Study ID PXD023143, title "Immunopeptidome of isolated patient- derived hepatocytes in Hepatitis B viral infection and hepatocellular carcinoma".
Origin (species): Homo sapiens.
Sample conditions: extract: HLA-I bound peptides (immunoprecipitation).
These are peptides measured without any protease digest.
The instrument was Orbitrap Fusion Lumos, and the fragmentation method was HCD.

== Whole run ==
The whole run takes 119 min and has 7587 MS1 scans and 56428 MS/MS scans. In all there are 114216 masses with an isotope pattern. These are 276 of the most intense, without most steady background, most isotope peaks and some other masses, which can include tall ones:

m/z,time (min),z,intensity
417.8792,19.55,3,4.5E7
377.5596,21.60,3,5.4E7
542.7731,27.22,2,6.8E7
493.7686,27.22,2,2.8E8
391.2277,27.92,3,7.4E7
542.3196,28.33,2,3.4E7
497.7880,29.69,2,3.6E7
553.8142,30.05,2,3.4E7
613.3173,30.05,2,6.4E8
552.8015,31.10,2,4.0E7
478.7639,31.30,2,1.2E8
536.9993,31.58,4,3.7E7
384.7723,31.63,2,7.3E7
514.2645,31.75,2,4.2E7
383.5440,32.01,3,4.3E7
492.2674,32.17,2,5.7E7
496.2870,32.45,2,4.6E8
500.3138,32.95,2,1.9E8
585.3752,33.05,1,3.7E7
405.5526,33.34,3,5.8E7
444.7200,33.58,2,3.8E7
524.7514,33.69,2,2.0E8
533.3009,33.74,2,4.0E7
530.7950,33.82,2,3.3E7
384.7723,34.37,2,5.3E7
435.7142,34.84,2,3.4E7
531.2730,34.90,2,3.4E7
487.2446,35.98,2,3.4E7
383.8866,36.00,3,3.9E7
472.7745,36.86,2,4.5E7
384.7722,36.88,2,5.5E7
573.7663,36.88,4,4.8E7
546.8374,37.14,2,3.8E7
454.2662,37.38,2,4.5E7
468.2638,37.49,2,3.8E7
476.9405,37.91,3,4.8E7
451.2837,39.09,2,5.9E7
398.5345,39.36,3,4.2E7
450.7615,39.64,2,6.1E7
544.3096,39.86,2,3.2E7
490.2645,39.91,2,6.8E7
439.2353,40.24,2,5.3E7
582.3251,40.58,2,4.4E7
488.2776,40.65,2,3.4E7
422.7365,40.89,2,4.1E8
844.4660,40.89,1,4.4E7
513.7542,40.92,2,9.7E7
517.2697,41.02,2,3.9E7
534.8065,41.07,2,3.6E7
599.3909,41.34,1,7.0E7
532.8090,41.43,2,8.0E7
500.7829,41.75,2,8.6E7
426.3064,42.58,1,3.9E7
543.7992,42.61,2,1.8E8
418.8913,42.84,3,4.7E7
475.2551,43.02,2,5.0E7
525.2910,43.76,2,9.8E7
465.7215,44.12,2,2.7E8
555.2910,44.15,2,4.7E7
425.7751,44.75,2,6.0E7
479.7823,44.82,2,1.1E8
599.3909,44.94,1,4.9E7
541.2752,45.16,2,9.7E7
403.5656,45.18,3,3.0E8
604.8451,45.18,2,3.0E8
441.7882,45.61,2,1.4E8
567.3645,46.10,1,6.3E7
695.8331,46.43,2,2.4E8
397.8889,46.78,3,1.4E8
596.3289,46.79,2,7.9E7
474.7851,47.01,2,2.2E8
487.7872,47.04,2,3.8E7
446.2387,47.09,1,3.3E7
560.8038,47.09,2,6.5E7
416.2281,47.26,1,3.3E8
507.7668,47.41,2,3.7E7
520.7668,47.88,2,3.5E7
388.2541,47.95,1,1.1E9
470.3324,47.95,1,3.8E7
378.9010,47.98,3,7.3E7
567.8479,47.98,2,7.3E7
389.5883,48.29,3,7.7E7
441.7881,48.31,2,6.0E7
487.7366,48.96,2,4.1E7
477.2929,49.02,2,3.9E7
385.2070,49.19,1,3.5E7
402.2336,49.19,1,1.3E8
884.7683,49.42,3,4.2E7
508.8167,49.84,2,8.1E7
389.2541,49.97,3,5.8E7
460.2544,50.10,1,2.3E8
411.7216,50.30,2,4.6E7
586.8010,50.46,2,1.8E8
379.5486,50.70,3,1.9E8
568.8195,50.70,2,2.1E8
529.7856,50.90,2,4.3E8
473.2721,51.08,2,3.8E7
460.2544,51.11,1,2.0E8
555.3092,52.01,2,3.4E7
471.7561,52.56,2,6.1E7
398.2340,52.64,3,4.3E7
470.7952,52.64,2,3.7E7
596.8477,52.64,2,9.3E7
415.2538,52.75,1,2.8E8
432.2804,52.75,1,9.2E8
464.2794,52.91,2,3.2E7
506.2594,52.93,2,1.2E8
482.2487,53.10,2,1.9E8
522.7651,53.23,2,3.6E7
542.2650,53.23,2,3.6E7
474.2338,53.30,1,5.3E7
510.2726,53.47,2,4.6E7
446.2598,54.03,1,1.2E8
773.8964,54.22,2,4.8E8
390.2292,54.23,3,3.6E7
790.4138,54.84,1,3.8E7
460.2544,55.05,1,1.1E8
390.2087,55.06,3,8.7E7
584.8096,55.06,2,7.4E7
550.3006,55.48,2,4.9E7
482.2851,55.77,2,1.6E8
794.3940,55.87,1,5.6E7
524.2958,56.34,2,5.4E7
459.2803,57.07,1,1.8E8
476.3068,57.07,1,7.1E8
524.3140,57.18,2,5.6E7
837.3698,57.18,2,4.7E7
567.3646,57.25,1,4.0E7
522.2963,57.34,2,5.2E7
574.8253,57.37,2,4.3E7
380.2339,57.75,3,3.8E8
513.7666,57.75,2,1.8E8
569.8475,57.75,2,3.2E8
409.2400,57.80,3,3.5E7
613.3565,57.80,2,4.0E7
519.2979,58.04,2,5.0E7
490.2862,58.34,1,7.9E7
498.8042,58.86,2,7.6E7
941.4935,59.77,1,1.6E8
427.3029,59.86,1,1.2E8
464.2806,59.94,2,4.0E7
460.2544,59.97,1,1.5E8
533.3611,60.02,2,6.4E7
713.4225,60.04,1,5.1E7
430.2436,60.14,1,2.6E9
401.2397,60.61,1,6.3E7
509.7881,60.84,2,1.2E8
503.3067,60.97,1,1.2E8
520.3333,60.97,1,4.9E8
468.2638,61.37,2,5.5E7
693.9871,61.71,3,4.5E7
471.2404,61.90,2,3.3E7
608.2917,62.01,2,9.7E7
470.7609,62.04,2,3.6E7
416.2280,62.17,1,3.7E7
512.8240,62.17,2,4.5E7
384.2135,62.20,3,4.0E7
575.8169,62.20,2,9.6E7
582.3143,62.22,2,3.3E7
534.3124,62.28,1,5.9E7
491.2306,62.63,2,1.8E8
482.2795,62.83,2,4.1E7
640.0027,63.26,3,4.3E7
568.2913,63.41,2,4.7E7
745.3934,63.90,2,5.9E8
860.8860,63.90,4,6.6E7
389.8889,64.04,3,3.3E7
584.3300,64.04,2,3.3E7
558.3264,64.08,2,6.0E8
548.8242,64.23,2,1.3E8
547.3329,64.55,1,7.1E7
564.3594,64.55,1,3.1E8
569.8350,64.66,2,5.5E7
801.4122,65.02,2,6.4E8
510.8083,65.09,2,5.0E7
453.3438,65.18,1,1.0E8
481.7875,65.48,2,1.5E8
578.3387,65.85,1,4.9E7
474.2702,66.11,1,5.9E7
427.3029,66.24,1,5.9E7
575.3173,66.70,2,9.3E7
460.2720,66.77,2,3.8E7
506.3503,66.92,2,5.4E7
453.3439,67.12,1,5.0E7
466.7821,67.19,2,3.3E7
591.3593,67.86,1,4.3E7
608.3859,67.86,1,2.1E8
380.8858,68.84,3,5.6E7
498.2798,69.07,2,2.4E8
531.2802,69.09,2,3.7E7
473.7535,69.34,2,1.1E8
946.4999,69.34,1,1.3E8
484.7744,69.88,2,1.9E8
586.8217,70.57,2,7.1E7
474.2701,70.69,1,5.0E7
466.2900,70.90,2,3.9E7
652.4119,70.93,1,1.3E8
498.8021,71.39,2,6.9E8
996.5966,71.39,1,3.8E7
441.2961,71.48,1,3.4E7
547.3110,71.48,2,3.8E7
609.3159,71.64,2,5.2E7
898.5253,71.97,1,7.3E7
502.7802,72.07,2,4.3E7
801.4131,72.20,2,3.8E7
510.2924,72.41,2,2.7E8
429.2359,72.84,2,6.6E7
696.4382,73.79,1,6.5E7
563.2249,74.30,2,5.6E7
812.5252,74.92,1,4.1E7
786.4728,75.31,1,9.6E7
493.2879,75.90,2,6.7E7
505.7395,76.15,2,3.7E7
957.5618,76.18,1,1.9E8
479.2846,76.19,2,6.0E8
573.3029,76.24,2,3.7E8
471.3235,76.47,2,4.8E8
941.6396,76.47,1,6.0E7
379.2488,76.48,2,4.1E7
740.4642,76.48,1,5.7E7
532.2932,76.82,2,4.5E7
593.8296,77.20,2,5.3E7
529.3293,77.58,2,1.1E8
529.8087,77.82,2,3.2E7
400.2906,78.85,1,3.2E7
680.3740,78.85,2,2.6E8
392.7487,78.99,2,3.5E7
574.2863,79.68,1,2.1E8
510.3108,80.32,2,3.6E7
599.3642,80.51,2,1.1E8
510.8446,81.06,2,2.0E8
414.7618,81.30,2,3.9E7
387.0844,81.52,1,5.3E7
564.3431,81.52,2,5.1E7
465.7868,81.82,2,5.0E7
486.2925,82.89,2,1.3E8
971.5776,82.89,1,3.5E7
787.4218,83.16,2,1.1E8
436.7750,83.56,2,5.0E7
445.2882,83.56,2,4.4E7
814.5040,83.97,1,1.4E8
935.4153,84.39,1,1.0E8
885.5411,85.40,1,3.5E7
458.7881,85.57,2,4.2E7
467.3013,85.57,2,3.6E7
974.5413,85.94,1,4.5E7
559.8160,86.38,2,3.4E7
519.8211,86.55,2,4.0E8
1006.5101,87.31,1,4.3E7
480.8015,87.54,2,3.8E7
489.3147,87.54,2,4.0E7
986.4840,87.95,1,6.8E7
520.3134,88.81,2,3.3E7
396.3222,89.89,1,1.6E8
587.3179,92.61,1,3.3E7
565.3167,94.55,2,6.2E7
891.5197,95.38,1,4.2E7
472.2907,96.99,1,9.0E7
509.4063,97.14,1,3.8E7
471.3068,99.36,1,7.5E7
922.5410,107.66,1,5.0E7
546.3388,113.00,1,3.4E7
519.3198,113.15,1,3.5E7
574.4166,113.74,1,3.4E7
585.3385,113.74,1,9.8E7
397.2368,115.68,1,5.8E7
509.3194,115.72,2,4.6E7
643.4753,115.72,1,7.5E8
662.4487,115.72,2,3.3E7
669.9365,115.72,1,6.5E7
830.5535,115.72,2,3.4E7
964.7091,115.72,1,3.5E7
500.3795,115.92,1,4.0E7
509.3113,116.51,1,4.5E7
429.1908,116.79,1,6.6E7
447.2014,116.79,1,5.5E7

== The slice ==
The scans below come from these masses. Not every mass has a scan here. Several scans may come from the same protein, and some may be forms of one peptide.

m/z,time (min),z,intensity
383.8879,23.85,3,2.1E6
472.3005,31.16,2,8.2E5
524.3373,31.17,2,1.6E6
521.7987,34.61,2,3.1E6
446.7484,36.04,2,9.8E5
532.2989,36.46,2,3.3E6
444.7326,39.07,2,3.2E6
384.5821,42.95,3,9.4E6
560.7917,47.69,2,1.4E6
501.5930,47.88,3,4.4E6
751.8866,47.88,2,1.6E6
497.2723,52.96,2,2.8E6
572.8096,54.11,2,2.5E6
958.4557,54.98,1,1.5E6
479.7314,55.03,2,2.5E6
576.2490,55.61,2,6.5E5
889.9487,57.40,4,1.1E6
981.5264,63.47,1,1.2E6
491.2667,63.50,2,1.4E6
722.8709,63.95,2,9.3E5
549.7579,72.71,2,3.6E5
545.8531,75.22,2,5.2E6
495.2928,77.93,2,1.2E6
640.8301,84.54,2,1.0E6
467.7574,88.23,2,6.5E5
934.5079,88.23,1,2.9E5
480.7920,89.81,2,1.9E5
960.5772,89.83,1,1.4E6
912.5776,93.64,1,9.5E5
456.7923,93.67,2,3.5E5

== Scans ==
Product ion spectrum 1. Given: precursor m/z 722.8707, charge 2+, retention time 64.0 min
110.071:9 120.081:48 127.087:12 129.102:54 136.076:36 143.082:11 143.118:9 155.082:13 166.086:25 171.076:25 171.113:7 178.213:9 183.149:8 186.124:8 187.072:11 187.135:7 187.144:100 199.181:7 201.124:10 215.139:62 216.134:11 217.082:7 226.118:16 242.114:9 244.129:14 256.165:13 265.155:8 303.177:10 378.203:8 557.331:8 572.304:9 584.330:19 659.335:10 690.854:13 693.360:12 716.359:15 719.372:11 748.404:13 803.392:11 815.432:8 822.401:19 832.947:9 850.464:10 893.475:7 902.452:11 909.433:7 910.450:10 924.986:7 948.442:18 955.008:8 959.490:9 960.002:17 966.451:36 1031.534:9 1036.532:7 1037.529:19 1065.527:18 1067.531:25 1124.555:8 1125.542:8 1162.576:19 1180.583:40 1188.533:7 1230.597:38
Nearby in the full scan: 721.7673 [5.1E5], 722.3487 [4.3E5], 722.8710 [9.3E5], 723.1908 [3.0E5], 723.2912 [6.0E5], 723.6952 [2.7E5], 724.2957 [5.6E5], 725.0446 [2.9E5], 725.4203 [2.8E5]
Sequences that fit:
1. TLYSSKGLGESGVF: near certain, 99%
From: Aldehyde oxidase (AOX1, Q06278)
Peak annotations:
immonium F: 120.08
immonium Y: 136.08
int(GL-28): 143.12
y1: 166.09
int(GL): 171.11
int(KG): 186.12
int(GE): 187.07
a2: 187.14
b2: 215.14
int(SK): 216.13
int(ES): 217.08
int(SGV-18): 226.12
int(SGV): 244.13
y2: 265.16
b3: 378.20
b7-18: 719.37
b8: 850.46
y9: 893.48
b10: 1036.53
y11: 1067.53
b12-18: 1162.58
b12: 1180.58
y12: 1230.60

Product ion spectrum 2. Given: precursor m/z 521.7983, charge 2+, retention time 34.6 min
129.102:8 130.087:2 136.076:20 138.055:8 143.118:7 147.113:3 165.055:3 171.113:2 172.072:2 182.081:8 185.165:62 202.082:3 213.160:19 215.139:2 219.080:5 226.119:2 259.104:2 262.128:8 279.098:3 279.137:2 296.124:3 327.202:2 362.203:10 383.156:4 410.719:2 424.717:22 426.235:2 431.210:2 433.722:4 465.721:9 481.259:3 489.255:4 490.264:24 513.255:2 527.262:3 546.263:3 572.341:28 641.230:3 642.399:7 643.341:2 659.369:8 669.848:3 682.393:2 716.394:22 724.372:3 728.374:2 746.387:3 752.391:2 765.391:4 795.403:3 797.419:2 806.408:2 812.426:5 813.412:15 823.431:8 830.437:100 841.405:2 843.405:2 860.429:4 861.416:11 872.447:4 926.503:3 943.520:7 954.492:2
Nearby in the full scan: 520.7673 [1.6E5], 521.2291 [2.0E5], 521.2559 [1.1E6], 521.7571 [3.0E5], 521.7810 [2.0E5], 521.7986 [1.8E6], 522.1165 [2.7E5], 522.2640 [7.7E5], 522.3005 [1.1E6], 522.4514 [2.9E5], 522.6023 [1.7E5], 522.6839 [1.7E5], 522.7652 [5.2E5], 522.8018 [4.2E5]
Sequences that fit:
1. VINGSPISQK: near certain, 99%
From: Complement factor H (CFH, P08603)
Peak annotations:
y1-18: 129.10
y1-17: 130.09
y1: 147.11
int(NG): 172.07
a2: 185.17
b2: 213.16
int(NGS): 259.10
b3: 327.20
y3: 362.20
int(PISQ): 426.24
y5: 572.34
y6: 659.37
y7: 716.39
y8-18: 812.43
y8-17: 813.41
y8: 830.44
y9-17: 926.50
y9: 943.52
Apparently also in the isolation window: AM[Oxidation]AKAGLSNY, 2+, precursor 521.26. Ions: y1 182.08, b2 219.08, y2 296.12, y3 383.16, b8 746.39, y7 752.39, y8 823.43, b9 860.43

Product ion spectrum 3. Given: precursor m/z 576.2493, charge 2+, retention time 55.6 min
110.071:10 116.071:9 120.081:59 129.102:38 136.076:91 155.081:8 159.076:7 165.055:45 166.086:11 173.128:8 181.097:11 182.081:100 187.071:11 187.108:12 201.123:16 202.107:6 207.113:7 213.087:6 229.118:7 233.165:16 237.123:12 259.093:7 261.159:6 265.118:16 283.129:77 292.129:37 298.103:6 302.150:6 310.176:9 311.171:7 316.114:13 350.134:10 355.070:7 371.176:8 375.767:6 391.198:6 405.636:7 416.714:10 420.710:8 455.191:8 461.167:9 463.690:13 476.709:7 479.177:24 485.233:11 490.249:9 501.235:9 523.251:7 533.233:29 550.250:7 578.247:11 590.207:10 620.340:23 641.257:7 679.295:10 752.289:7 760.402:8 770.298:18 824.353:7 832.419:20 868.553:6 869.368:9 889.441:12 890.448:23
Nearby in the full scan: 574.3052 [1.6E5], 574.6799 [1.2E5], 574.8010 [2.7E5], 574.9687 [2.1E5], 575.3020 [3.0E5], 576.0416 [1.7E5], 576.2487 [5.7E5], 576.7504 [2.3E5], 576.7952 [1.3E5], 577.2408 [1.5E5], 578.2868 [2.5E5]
Sequences that fit:
1. YQYGEEVTY: near certain, 99%
From: Complement factor H (CFH, P08603)
Peak annotations:
immonium Y: 136.08
y1: 182.08
y2-18: 265.12
y2: 283.13
b2: 292.13
int(GEE-18): 298.10
int(GEE): 316.11
int(YGE): 350.13
b3: 455.19
int(YGEE): 479.18
b5: 641.26
y6-18: 679.30
b6-18: 752.29
b6: 770.30
b7: 869.37

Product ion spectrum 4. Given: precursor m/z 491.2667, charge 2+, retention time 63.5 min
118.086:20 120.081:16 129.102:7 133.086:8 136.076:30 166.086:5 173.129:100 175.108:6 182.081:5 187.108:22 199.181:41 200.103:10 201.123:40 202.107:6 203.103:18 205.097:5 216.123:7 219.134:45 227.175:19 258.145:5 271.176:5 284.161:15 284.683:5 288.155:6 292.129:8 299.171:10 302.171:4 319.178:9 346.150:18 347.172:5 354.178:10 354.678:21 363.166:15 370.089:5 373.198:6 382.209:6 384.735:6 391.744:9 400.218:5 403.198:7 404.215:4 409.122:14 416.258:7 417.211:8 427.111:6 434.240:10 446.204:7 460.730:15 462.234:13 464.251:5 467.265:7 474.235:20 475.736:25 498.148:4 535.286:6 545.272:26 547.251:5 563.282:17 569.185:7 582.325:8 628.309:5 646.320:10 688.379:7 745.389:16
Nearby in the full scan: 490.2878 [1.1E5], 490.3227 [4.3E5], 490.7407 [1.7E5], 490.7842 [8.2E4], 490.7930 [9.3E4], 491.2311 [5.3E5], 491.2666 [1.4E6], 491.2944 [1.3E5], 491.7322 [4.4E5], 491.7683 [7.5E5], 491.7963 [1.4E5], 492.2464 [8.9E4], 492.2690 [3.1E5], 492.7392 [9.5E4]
Sequences that fit:
1. SLYGAAVTTV: very likely, 90%
From: Aldehyde oxidase (AOX1, Q06278)
Peak annotations:
y1: 118.09
immonium Y: 136.08
a2: 173.13
int(GAA): 200.10
b2: 201.12
y2: 219.13
int(YGA): 292.13
int(GAAV): 299.17
y3-18: 302.17
int(YGAA): 363.17
b4-18: 403.20
b5-18: 474.24
a6: 535.29
b6-18: 545.27
b6: 563.28
b8-18: 745.39

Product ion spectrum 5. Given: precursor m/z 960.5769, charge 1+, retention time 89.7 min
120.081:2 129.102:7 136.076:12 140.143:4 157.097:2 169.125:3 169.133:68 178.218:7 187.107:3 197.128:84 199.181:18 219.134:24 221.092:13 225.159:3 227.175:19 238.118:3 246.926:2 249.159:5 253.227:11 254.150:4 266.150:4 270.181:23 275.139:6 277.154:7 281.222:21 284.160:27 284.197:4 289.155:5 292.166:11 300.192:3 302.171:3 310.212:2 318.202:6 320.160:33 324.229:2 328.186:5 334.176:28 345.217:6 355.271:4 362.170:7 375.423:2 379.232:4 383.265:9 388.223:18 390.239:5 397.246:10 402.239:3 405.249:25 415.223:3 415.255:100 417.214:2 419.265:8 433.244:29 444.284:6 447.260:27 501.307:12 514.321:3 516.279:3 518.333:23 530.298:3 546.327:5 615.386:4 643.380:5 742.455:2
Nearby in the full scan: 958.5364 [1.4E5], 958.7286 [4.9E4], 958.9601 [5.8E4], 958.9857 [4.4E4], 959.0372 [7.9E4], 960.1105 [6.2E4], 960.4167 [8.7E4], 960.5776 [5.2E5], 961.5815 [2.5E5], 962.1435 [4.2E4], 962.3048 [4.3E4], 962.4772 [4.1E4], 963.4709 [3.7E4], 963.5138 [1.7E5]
Sequences that fit:
1. LLYGVPVSL: very likely, 95%
From: Fatty-acid amide hydrolase 1 (FAAH, O00519)
Peak annotations:
immonium Y: 136.08
a2: 199.18
y2: 219.13
b2: 227.18
int(GVP): 254.15
int(PVS-18): 266.15
int(PVS): 284.16
y3-18: 300.19
y3: 318.20
int(YGV): 320.16
int(LYG): 334.18
b3: 390.24
y4-18: 397.25
y4: 415.26
int(YGVP): 417.21
a4: 419.27
int(LYGV): 433.24
b4: 447.26
y5: 514.32
a5: 518.33
b5: 546.33
a6: 615.39
b6: 643.38
b7: 742.46

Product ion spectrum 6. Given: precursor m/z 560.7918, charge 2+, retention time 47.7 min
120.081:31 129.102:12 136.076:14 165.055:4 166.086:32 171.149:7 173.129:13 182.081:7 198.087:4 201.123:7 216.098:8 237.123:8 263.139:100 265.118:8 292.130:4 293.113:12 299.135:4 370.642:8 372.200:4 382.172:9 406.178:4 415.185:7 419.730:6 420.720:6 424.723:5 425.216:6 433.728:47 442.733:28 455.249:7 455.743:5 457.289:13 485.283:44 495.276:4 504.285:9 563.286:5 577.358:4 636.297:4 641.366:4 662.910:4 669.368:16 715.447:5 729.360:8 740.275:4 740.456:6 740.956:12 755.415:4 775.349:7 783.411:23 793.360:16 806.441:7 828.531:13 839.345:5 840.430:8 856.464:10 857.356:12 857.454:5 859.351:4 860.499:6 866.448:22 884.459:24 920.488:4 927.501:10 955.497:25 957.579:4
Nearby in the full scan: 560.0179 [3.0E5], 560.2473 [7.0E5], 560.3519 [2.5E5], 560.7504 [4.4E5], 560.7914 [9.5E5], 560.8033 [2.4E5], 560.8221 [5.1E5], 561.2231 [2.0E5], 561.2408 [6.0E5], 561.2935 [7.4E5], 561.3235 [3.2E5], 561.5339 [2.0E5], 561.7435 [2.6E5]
Sequences that fit:
1. RTNLPSNTAF: near certain, 99%
From: Aldehyde oxidase (AOX1, Q06278)
Peak annotations:
immonium F: 120.08
y1: 166.09
int(TN-18): 198.09
int(TN): 216.10
y2: 237.12
int(PSN): 299.14
b3: 372.20
b8-18^2: 433.73
b8^2: 442.73
a4: 457.29
b4: 485.28
y6: 636.30
b6: 669.37
a7: 755.42
b7: 783.41
a8: 856.46
b8-18: 866.45
b8: 884.46
a9: 927.50
b9: 955.50

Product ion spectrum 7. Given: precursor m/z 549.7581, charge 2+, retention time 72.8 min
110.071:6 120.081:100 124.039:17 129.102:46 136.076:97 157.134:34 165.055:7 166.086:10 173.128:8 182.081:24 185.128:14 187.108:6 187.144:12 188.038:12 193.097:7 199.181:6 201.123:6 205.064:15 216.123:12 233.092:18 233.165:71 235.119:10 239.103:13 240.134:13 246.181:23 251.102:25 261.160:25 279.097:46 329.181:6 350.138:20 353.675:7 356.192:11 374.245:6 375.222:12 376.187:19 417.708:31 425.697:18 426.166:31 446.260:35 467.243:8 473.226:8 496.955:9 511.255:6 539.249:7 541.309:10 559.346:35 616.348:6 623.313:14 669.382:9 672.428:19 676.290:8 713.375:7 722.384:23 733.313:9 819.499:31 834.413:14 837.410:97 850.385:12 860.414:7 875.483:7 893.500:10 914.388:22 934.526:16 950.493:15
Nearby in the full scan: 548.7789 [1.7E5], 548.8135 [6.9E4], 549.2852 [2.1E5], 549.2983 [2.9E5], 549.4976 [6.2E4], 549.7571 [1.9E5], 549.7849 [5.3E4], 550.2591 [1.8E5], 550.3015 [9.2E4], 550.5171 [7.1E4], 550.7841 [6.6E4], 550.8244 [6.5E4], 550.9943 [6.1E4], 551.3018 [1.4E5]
Sequences that fit:
1. ALPHFFM[Oxidation]GY: near certain, 99%
From: Solute carrier organic anion transporter family member 1B1 (SLCO1B1, Q9Y6L6) (or a close relative)
Peak annotations:
immonium H: 110.07
immonium F: 120.08
immonium Y: 136.08
a2: 157.13
y1: 182.08
b2: 185.13
y2: 239.10
int(PHFFM[Oxidation]): 676.29
b6: 713.38
int(PHFFM[Oxidation]G): 733.31
y7-64: 850.39
b7: 860.41
y7: 914.39
Apparently also in the isolation window: YDFLIAEKV, 2+, precursor 549.30. Ions: y2 246.18, b2 279.10, y3 375.22, b3 426.17, y4 446.26, b4 539.25, y5 559.35, y6 672.43, y7 819.50, y8 934.53

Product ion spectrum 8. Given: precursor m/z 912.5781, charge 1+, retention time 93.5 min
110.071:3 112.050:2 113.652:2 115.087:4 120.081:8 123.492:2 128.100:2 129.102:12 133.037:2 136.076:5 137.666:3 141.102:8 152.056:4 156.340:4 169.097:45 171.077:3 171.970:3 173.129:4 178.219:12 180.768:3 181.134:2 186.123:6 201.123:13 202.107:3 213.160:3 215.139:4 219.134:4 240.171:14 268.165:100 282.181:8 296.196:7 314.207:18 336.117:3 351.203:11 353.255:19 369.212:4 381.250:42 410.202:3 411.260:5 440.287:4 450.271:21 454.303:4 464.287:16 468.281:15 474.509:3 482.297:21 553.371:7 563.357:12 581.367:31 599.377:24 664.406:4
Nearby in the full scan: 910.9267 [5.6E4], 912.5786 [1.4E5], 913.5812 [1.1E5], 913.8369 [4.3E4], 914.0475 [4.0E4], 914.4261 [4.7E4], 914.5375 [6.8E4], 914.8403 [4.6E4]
Sequences that fit:
1. SLIPAVLTV: near certain, 98%
From: Myogenesis-regulating glycosidase (MYORG, Q6NSJ0)
Peak annotations:
a2: 173.13
b2: 201.12
y2: 219.13
int(PAV): 268.17
int(IPA): 282.18
b3: 314.21
int(IPAV): 381.25
b4: 411.26
a5: 454.30
b5-18: 464.29
b5: 482.30
a6: 553.37
b6-18: 563.36
b6: 581.37
y6: 599.38

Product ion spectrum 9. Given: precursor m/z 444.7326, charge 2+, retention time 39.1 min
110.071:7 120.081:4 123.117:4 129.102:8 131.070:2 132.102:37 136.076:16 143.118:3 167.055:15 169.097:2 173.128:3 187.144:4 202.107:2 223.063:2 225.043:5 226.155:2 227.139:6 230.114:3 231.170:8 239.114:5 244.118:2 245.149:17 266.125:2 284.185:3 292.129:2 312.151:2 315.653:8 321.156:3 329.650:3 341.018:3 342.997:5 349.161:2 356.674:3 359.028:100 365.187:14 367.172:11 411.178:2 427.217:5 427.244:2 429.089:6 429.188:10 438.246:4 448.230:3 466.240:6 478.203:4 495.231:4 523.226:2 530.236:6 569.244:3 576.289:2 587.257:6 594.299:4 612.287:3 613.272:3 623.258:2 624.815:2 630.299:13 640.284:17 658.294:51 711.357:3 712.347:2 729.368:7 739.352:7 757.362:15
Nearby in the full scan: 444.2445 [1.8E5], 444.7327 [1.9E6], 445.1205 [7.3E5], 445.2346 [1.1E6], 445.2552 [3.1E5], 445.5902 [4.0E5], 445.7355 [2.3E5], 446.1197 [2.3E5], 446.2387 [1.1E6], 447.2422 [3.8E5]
Sequences that fit:
1. YQHTGAVL: near certain, 99%
From: Mitotic checkpoint protein BUB3 (BUB3, O43684)
Peak annotations:
immonium H: 110.07
y1: 132.10
immonium Y: 136.08
int(TGA): 230.11
y2: 231.17
b2: 292.13
b6^2: 329.65
int(QHT-18): 349.16
int(QHT): 367.17
b3-18: 411.18
b3: 429.19
b4: 530.24
b5-18: 569.24
b5: 587.26
a6: 630.30
b6-18: 640.28
b6: 658.29
a7: 729.37
b7-18: 739.35
b7: 757.36

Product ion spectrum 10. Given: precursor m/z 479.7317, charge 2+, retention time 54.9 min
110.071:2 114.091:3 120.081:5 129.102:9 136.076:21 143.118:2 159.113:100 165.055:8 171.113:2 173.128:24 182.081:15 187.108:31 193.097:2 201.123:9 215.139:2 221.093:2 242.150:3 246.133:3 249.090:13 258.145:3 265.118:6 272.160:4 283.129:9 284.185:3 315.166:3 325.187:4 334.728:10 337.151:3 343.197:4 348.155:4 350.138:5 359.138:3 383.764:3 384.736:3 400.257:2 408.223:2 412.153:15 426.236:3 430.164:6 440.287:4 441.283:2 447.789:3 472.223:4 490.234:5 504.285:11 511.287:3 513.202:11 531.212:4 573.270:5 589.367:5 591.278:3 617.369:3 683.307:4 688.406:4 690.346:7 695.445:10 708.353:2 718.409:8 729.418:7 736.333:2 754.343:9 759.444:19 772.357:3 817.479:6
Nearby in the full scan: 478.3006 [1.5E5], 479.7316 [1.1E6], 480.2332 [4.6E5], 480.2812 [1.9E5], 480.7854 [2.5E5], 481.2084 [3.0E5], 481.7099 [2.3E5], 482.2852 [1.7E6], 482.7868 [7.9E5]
Sequences that fit:
1. SVAGLTM[Oxidation]TY: near certain, 99%
From: Solute carrier organic anion transporter family member 1B1 (SLCO1B1, Q9Y6L6)
Peak annotations:
immonium Y: 136.08
int(VA-28): 143.12
a2: 159.11
int(VA): 171.11
y1: 182.08
b2: 187.11
int(LT): 215.14
int(AGL): 242.15
int(TM[Oxidation]): 249.09
b3: 258.15
y2-18: 265.12
int(GLT): 272.16
y2: 283.13
b4: 315.17
int(AGLT): 343.20
int(TM[Oxidation]T): 350.14
y3-18: 412.15
y3: 430.16
b6-18: 511.29
y4-18: 513.20
y4: 531.21
y6-18: 683.31
y7-64: 708.35
y7-18: 754.34
y7: 772.36

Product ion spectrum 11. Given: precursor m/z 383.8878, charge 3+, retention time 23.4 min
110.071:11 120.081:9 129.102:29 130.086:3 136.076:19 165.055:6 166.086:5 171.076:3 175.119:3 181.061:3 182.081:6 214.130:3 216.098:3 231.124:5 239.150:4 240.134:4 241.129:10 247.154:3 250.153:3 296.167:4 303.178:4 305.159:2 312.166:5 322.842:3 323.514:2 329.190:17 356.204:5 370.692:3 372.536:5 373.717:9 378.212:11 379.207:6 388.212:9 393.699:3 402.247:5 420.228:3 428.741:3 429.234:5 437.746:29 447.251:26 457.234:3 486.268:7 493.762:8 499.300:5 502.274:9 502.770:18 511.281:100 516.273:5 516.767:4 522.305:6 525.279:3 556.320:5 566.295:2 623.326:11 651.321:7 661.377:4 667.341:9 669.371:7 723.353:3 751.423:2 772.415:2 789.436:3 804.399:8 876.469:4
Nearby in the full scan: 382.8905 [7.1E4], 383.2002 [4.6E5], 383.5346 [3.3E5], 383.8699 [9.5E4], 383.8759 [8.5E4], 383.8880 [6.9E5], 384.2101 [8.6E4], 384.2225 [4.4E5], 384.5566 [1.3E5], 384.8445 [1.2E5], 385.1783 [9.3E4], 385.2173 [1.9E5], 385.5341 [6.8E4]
Sequences that fit:
1. KQSQRTRVF: near certain, 99%
From: Aldehyde oxidase (AOX1, Q06278)
Peak annotations:
b2-18^2: 120.08
y1: 166.09
b2-18: 239.15
b2-17: 240.13
b6-18^2: 356.20
p-17^3: 378.21
y7^2: 447.25
y8-18^2: 502.27
y8-17^2: 502.77
y8^2: 511.28
y4: 522.31
y5-17: 661.38
y6-17: 789.44
y7-17: 876.47

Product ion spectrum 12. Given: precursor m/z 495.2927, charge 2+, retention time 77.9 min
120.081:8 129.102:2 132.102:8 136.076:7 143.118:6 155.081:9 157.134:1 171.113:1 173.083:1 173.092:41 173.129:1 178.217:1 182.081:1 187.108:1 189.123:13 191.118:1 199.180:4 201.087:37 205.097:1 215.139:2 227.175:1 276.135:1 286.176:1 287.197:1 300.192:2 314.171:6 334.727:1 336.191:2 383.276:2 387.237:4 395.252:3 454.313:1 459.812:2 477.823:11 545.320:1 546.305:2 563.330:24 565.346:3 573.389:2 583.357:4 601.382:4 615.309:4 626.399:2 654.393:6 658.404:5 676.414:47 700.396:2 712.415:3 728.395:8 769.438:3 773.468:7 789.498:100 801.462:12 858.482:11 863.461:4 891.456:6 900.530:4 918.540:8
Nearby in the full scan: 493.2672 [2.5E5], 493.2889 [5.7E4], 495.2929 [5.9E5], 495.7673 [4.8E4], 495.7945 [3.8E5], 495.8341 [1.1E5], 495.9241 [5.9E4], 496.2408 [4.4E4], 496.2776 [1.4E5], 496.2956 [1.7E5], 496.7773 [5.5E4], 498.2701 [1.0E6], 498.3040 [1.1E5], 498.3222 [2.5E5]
Sequences that fit:
1. AELIRAFGL: near certain, 99%
From: Protein LMBR1L (LMBR1L, Q6UX01)
Peak annotations:
immonium F: 120.08
y1: 132.10
y2-18: 171.11
a2: 173.09
y2: 189.12
int(LI-28): 199.18
b2: 201.09
int(FG): 205.10
int(LI): 227.18
int(AFG): 276.14
a3: 286.18
b3: 314.17
y3: 336.19
int(LIR): 383.28
y7^2: 395.25
int(LIRA): 454.31
y5-17: 546.31
y5: 563.33
b5-18: 565.35
b5: 583.36
a6: 626.40
b6: 654.39
y6: 676.41
a7: 773.47
y7: 789.50
b7: 801.46
b8: 858.48
y8-18: 900.53
y8: 918.54

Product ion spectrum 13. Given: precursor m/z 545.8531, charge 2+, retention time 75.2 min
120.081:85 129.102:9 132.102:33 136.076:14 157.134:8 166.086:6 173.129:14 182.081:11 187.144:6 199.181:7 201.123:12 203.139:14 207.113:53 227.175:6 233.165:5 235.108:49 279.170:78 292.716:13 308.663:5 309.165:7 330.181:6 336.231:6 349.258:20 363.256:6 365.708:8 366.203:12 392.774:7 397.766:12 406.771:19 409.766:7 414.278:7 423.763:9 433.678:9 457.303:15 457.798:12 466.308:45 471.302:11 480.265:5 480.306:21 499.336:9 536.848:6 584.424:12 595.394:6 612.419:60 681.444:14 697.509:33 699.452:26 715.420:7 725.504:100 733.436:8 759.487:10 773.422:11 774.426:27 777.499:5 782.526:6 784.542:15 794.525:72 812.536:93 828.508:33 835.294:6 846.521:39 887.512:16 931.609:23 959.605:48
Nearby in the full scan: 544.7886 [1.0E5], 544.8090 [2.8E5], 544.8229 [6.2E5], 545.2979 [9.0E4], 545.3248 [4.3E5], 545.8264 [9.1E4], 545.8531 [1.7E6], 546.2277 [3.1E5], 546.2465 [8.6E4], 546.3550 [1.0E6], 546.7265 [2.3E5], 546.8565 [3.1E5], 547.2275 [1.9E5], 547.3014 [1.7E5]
Sequences that fit:
1. KRTLIISFL: near certain, 99%
From: Aldehyde oxidase (AOX1, Q06278)
Peak annotations:
immonium F: 120.08
y1: 132.10
int(IS-28): 173.13
int(LI-28): 199.18
int(IS): 201.12
int(SF-28): 207.11
int(LI): 227.18
int(SF): 235.11
y2: 279.17
b6^2: 363.26
y3: 366.20
b7-18^2: 397.77
b7^2: 406.77
b8-18^2: 471.30
b8^2: 480.31
b4: 499.34
p-18^2: 536.85
a5: 584.42
b5-17: 595.39
b5: 612.42
a6: 697.51
b6: 725.50
a7: 784.54
b7-18: 794.53
b7: 812.54
a8: 931.61
b8: 959.61

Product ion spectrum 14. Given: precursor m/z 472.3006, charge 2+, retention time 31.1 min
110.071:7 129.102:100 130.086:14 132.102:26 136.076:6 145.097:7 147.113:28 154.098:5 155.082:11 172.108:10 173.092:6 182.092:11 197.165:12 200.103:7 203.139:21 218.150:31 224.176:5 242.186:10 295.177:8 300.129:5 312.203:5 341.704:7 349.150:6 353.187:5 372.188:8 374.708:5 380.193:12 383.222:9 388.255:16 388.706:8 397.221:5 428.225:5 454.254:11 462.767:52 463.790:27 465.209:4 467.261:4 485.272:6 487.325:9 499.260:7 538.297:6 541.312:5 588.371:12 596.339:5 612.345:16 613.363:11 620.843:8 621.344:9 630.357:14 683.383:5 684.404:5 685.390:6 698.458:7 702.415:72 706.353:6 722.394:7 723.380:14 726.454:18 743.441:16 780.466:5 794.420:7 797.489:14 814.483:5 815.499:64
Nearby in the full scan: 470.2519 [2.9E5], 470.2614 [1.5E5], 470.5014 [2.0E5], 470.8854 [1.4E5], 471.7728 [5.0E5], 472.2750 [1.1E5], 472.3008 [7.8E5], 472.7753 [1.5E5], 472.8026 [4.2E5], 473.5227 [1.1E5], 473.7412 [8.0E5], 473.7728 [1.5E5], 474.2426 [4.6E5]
Sequences that fit:
1. KLNTVGIAK: near certain, 99%
From: Solute carrier organic anion transporter family member 1B1 (SLCO1B1, Q9Y6L6)
Peak annotations:
y1-18: 129.10
y1-17: 130.09
y1: 147.11
y2: 218.15
b2-18: 224.18
b2: 242.19
int(NTVG): 372.19
y4: 388.26
p-17^2: 463.79
y5: 487.33
y6: 588.37
b6-17: 596.34
b6: 613.36
y7-18: 684.40
y7-17: 685.39
a7: 698.46
y7: 702.42
b7: 726.45
b8-17: 780.47
b8: 797.49
y8: 815.50

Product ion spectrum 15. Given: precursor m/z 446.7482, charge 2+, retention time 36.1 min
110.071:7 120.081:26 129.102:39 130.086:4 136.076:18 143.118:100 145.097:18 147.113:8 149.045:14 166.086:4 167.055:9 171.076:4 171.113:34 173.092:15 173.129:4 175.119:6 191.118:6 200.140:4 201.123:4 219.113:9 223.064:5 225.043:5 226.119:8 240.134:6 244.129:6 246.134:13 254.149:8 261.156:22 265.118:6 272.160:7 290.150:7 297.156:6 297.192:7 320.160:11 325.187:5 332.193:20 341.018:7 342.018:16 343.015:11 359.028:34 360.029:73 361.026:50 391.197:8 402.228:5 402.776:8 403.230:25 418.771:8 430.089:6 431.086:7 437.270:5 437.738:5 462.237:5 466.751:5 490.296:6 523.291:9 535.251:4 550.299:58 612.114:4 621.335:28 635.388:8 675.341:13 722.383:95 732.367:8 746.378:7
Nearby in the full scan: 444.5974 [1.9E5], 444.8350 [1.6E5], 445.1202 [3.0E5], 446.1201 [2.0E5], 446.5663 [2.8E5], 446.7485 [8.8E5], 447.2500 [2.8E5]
Sequences that fit:
1. AVTAFAANK: near certain, 99%
From: Aldehyde oxidase (AOX1, Q06278)
Peak annotations:
immonium F: 120.08
y1-18: 129.10
y1-17: 130.09
a2: 143.12
int(TA-28): 145.10
y1: 147.11
b2: 171.11
int(TA): 173.09
int(VT-28): 173.13
int(AF-28): 191.12
int(VT): 201.12
int(AF): 219.11
y2-17: 244.13
b3-18: 254.15
y2: 261.16
b3: 272.16
int(AFA): 290.15
int(TAF): 320.16
b4-18: 325.19
y3: 332.19
int(TAFA): 391.20
y8-18^2: 402.23
y4: 403.23
p-18^2: 437.74
y5: 550.30
y6: 621.34
y7: 722.38
b8: 746.38

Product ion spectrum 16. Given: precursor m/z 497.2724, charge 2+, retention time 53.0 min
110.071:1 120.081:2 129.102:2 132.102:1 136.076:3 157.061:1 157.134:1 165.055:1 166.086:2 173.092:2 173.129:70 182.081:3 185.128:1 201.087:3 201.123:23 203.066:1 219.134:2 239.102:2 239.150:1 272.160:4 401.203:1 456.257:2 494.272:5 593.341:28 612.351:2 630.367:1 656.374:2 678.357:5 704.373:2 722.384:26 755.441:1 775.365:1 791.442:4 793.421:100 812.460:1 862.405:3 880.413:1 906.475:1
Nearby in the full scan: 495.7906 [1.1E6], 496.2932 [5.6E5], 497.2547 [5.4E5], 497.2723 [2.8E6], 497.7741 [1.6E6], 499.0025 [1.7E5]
Sequences that fit:
1. SLAEVRVGY: near certain, 99%
From: Myogenesis-regulating glycosidase (MYORG, Q6NSJ0)
Peak annotations:
immonium Y: 136.08
int(LA-28): 157.13
int(AE-28): 173.09
a2: 173.13
y1: 182.08
int(LA): 185.13
int(AE): 201.09
b2: 201.12
y2: 239.10
b3: 272.16
b4: 401.20
int(AEVR): 456.26
y4: 494.27
y5: 593.34
b6: 656.37
y6-18: 704.37
y6: 722.38
b7: 755.44
y7: 793.42
b8: 812.46

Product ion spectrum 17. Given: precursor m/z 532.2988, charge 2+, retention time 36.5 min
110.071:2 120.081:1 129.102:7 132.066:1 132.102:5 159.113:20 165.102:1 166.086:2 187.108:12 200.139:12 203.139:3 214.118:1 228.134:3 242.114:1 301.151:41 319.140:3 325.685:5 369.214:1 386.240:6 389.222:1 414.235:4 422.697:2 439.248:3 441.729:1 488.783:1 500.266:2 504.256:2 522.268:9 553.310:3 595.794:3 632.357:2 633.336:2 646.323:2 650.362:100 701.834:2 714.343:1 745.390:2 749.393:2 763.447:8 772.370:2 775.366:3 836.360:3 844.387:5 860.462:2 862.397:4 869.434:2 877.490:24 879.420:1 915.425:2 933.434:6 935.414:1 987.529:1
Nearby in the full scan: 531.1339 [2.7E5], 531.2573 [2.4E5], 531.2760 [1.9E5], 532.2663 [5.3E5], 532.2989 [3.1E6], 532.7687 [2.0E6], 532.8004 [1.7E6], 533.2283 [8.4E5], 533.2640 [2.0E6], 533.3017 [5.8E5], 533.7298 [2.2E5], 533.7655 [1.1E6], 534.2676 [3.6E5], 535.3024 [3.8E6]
Sequences that fit:
1. SVNIPYSRK: near certain, 99%
From: Aldehyde oxidase (AOX1, Q06278)
Peak annotations:
y1-18: 129.10
a2: 159.11
b2: 187.11
int(NI-28): 200.14
int(VN): 214.12
int(NI): 228.13
b3: 301.15
y5^2: 325.69
a4: 386.24
b4: 414.24
y7^2: 439.25
y8^2: 488.78
int(PYSR): 504.26
y4: 553.31
y5-18: 632.36
y5-17: 633.34
y5: 650.36
y6: 763.45
y7-17: 860.46
y7: 877.49
Apparently also in the isolation window: KLM[Oxidation]EQESAL, 2+, precursor 532.77. Ions: y1 132.10, y2 203.14, b3 389.22, b5 646.32, b6 775.37, b7 862.40, b8 933.43

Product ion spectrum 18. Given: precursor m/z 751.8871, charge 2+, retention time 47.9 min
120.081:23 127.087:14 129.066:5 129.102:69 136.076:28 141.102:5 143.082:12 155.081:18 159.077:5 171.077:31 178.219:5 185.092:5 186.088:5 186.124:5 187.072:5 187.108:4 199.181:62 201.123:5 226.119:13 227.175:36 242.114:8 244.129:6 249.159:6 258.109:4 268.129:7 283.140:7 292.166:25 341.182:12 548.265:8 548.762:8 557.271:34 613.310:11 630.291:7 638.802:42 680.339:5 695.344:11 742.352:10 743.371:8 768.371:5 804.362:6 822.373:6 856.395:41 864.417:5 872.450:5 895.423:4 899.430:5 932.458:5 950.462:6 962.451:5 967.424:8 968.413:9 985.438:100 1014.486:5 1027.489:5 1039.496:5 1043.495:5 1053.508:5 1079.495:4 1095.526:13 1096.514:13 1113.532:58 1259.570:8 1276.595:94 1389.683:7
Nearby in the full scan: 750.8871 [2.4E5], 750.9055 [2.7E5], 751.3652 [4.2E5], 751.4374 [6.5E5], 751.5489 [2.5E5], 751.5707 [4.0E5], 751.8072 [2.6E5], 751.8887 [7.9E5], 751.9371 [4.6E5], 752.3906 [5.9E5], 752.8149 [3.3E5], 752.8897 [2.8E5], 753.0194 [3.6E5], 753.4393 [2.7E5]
Sequences that fit:
1. IIYKENERFQY: near certain, 99%
From: Complement factor H (CFH, P08603)
Peak annotations:
immonium F: 120.08
immonium Y: 136.08
a2: 199.18
b2: 227.18
int(YK): 292.17
y8-18^2: 548.27
y8-17^2: 548.76
y8^2: 557.27
y4: 613.31
y9-17^2: 630.29
y9^2: 638.80
y10^2: 695.34
y5: 742.35
p-17^2: 743.37
y6: 856.40
b7-18: 872.45
y7-18: 967.42
y7-17: 968.41
y7: 985.44
y8-18: 1095.53
y8-17: 1096.51
y8: 1113.53
y9-17: 1259.57
y9: 1276.60
y10: 1389.68

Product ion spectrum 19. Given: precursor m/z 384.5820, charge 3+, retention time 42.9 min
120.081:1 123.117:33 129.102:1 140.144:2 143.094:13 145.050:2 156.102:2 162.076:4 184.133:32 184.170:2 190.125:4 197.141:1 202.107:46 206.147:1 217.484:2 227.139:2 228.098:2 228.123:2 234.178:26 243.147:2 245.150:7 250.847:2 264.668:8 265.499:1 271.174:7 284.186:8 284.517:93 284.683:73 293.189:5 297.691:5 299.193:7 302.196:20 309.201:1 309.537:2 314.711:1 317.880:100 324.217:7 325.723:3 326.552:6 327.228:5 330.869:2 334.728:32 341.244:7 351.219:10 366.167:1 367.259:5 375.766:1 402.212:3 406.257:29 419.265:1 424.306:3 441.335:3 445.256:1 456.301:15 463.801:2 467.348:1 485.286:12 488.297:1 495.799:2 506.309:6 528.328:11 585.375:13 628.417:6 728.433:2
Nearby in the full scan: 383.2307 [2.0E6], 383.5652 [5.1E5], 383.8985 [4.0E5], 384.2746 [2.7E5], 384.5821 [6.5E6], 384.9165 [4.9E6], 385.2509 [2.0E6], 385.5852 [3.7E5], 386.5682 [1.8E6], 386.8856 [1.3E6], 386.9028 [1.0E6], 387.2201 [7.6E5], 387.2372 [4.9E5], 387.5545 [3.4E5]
Sequences that fit: not identified

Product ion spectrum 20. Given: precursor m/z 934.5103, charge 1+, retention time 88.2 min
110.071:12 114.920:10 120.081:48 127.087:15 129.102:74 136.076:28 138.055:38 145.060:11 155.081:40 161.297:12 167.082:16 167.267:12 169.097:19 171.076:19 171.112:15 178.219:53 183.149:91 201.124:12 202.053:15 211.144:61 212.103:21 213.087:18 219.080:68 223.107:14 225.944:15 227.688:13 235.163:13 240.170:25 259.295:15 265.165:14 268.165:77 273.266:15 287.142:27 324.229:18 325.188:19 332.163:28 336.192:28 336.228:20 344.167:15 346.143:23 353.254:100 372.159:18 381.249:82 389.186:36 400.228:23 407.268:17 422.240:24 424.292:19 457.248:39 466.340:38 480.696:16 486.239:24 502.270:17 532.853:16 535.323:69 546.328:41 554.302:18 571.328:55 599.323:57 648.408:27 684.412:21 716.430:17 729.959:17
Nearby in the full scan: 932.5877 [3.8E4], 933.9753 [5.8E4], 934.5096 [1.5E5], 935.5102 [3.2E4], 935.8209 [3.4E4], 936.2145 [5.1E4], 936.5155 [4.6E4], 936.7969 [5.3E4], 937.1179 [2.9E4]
Sequences that fit:
1. AM[Oxidation]IGPIIGF: near certain, 99%
From: Solute carrier organic anion transporter family member 1B1 (SLCO1B1, Q9Y6L6)
Peak annotations:
immonium F: 120.08
b2-64: 155.08
b2: 219.08
y2: 223.11
b3-64: 268.17
b4-64: 325.19
b3: 332.16
y3: 336.19
b4: 389.19
b5-64: 422.24
b5: 486.24
b6-64: 535.32
y5: 546.33
a6: 571.33
b6: 599.32
b7-64: 648.41
y7: 716.43

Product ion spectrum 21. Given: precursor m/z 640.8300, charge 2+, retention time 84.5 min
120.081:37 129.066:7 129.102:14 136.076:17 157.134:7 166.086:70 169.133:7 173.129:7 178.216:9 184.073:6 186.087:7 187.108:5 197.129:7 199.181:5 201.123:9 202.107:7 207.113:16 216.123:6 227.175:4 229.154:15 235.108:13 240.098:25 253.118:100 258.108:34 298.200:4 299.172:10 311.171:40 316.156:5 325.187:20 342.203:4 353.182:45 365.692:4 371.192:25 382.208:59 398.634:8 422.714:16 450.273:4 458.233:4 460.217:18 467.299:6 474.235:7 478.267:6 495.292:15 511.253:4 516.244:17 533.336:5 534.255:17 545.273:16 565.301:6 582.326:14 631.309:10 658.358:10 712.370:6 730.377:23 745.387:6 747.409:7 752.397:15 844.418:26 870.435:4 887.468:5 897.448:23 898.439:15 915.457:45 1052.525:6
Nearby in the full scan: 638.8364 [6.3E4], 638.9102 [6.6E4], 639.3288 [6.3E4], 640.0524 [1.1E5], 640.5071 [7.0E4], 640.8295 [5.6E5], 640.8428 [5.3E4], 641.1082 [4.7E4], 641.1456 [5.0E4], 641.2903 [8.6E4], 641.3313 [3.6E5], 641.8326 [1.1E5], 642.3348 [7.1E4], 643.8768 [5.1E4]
Sequences that fit:
1. EQIYPVNAISF: near certain, 99%
From: Mitotic checkpoint protein BUB3 (BUB3, O43684)
Peak annotations:
immonium F: 120.08
immonium Y: 136.08
y1: 166.09
int(PV-28): 169.13
int(IS-28): 173.13
int(NA): 186.09
int(PV): 197.13
int(IS): 201.12
y2-18: 235.11
b2-18: 240.10
y2: 253.12
b2: 258.11
int(NAI): 299.17
int(PVN): 311.17
b3-18: 353.18
b3: 371.19
int(PVNA): 382.21
int(YPVN): 474.24
int(PVNAI): 495.29
b4-18: 516.24
b4: 534.26
int(PVNAIS): 582.33
b5: 631.31
b6-18: 712.37
b6: 730.38
y7: 747.41
b7: 844.42
a8: 887.47
b8-18: 897.45
b8-17: 898.44
b8: 915.46

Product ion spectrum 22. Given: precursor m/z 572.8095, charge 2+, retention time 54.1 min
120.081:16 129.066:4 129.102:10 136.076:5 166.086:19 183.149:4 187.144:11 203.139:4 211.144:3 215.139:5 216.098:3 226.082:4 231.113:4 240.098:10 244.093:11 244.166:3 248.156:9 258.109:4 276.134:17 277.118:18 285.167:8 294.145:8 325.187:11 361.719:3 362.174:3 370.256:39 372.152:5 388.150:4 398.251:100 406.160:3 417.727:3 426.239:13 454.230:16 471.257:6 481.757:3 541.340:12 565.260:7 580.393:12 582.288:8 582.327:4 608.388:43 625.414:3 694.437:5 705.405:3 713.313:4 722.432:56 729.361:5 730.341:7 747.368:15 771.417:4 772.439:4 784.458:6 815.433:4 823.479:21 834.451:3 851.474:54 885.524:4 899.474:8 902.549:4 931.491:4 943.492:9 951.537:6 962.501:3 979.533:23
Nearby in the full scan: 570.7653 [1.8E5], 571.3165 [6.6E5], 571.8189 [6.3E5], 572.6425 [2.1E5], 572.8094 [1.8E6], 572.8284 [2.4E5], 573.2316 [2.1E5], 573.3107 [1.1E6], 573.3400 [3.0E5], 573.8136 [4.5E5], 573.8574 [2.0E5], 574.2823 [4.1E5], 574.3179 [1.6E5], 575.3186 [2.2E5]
Sequences that fit:
1. RQIPLNEQF: near certain, 99%
From: Aldehyde oxidase (AOX1, Q06278)
Peak annotations:
immonium F: 120.08
y1: 166.09
int(IP-28): 183.15
int(IP): 211.14
int(NE-28): 216.10
int(NE-18): 226.08
int(EQ-18): 240.10
int(NE): 244.09
b4^2: 248.16
int(EQ): 258.11
y2-18: 276.13
y2-17: 277.12
b2: 285.17
y2: 294.15
int(PLN): 325.19
b6^2: 361.72
a3: 370.26
int(NEQ): 372.15
b3: 398.25
y3-17: 406.16
b7-17^2: 417.73
b7^2: 426.24
int(PLNE): 454.23
b8-17^2: 481.76
a5: 580.39
int(PLNEQ): 582.29
b5: 608.39
a6: 694.44
b6-17: 705.41
b6: 722.43
y6-18: 729.36
y6-17: 730.34
y6: 747.37
a7: 823.48
b7-17: 834.45
b7: 851.47
a8: 951.54
b8-17: 962.50
b8: 979.53

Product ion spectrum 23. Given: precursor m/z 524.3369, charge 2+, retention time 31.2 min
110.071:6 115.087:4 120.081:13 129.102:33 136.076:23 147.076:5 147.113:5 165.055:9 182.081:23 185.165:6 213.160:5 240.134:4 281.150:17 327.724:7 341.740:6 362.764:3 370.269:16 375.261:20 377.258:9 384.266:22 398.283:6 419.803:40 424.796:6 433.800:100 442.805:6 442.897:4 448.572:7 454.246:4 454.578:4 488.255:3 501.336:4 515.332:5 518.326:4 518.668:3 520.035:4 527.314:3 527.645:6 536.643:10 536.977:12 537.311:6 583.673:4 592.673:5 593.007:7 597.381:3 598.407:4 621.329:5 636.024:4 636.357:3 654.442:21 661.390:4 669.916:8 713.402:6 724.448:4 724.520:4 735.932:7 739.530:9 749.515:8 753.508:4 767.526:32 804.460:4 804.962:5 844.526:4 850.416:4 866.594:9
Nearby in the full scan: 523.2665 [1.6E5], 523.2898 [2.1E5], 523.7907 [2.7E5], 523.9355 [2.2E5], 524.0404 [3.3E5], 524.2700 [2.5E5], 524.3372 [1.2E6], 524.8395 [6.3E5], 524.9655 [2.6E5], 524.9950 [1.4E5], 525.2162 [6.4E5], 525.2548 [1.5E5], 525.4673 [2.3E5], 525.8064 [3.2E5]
Sequences that fit:
1. AAKRVKIVY: likely, 70%
From: Aldehyde oxidase (AOX1, Q06278), if the peptide is right
Peak annotations:
a2: 115.09
immonium Y: 136.08
y1: 182.08
int(IV-28): 185.17
int(IV): 213.16
y2: 281.15
b6^2: 327.72
b7-18^2: 375.26
b7^2: 384.27
b8-18^2: 424.80
b8^2: 433.80
p-18^2: 515.33
b6: 654.44
a7: 739.53
b7-18: 749.52
b7: 767.53
b8: 866.59

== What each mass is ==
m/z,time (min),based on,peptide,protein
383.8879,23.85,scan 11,KQSQRTRVF,AOX1
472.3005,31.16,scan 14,KLNTVGIAK,SLCO1B1
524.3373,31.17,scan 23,AAKRVKIVY (uncertain),"AOX1, if the peptide is right"
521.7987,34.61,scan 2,VINGSPISQK,CFH
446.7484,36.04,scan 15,AVTAFAANK,AOX1
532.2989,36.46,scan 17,SVNIPYSRK,AOX1
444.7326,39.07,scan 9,YQHTGAVL,BUB3
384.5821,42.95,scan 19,no label,-
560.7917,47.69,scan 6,RTNLPSNTAF,AOX1
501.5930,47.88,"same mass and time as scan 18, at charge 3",IIYKENERFQY,CFH
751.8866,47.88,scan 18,IIYKENERFQY,CFH
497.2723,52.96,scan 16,SLAEVRVGY,MYORG
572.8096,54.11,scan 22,RQIPLNEQF,AOX1
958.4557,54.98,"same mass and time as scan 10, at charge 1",SVAGLTM[Oxidation]TY,SLCO1B1
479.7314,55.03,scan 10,SVAGLTM[Oxidation]TY,SLCO1B1
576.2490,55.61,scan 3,YQYGEEVTY,CFH
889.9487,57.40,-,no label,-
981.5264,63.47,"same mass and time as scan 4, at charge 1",SLYGAAVTTV,AOX1
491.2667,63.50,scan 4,SLYGAAVTTV,AOX1
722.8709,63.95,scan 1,TLYSSKGLGESGVF,AOX1
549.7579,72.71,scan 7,ALPHFFM[Oxidation]GY,SLCO1B1 (or a close relative)
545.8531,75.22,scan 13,KRTLIISFL,AOX1
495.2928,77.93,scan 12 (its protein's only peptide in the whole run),AELIRAFGL,LMBR1L (rests on one peptide)
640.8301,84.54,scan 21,EQIYPVNAISF,BUB3
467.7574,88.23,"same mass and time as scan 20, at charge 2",AM[Oxidation]IGPIIGF,SLCO1B1
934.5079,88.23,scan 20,AM[Oxidation]IGPIIGF,SLCO1B1
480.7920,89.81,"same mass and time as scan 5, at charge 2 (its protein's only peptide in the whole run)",LLYGVPVSL,FAAH (rests on one peptide)
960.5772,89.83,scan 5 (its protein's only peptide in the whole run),LLYGVPVSL,FAAH (rests on one peptide)
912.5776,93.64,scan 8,SLIPAVLTV,MYORG
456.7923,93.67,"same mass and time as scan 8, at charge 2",SLIPAVLTV,MYORG

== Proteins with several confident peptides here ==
- Scans 1, 4, 6, 11, 13, 15, 17 and 22: 8 peptides of Aldehyde oxidase (AOX1, Q06278). These scans cover residues 80-89, 228-236, 388-396, 413-421, 515-523, 819-827, 911-920 and 1261-1274 of its 1338 residues. Scan 23 may belong here too.
- Scans 2, 3 and 18: 3 peptides of Complement factor H (CFH, P08603). These scans cover residues 215-235 and 949-957 of its 1231 residues.
- Scans 7, 10, 14 and 20: 4 peptides of Solute carrier organic anion transporter family member 1B1 (SLCO1B1, Q9Y6L6). These scans cover residues 112-120, 216-224, 401-409 and 434-442 of its 691 residues. 1 of the peptides could also come from a close relative.
- Scans 8 and 16: 2 peptides of Myogenesis-regulating glycosidase (MYORG, Q6NSJ0). These scans cover residues 499-507 and 533-541 of its 714 residues.
- Scans 9 and 21: 2 peptides of Mitotic checkpoint protein BUB3 (BUB3, O43684). These scans cover residues 53-60 and 232-242 of its 328 residues.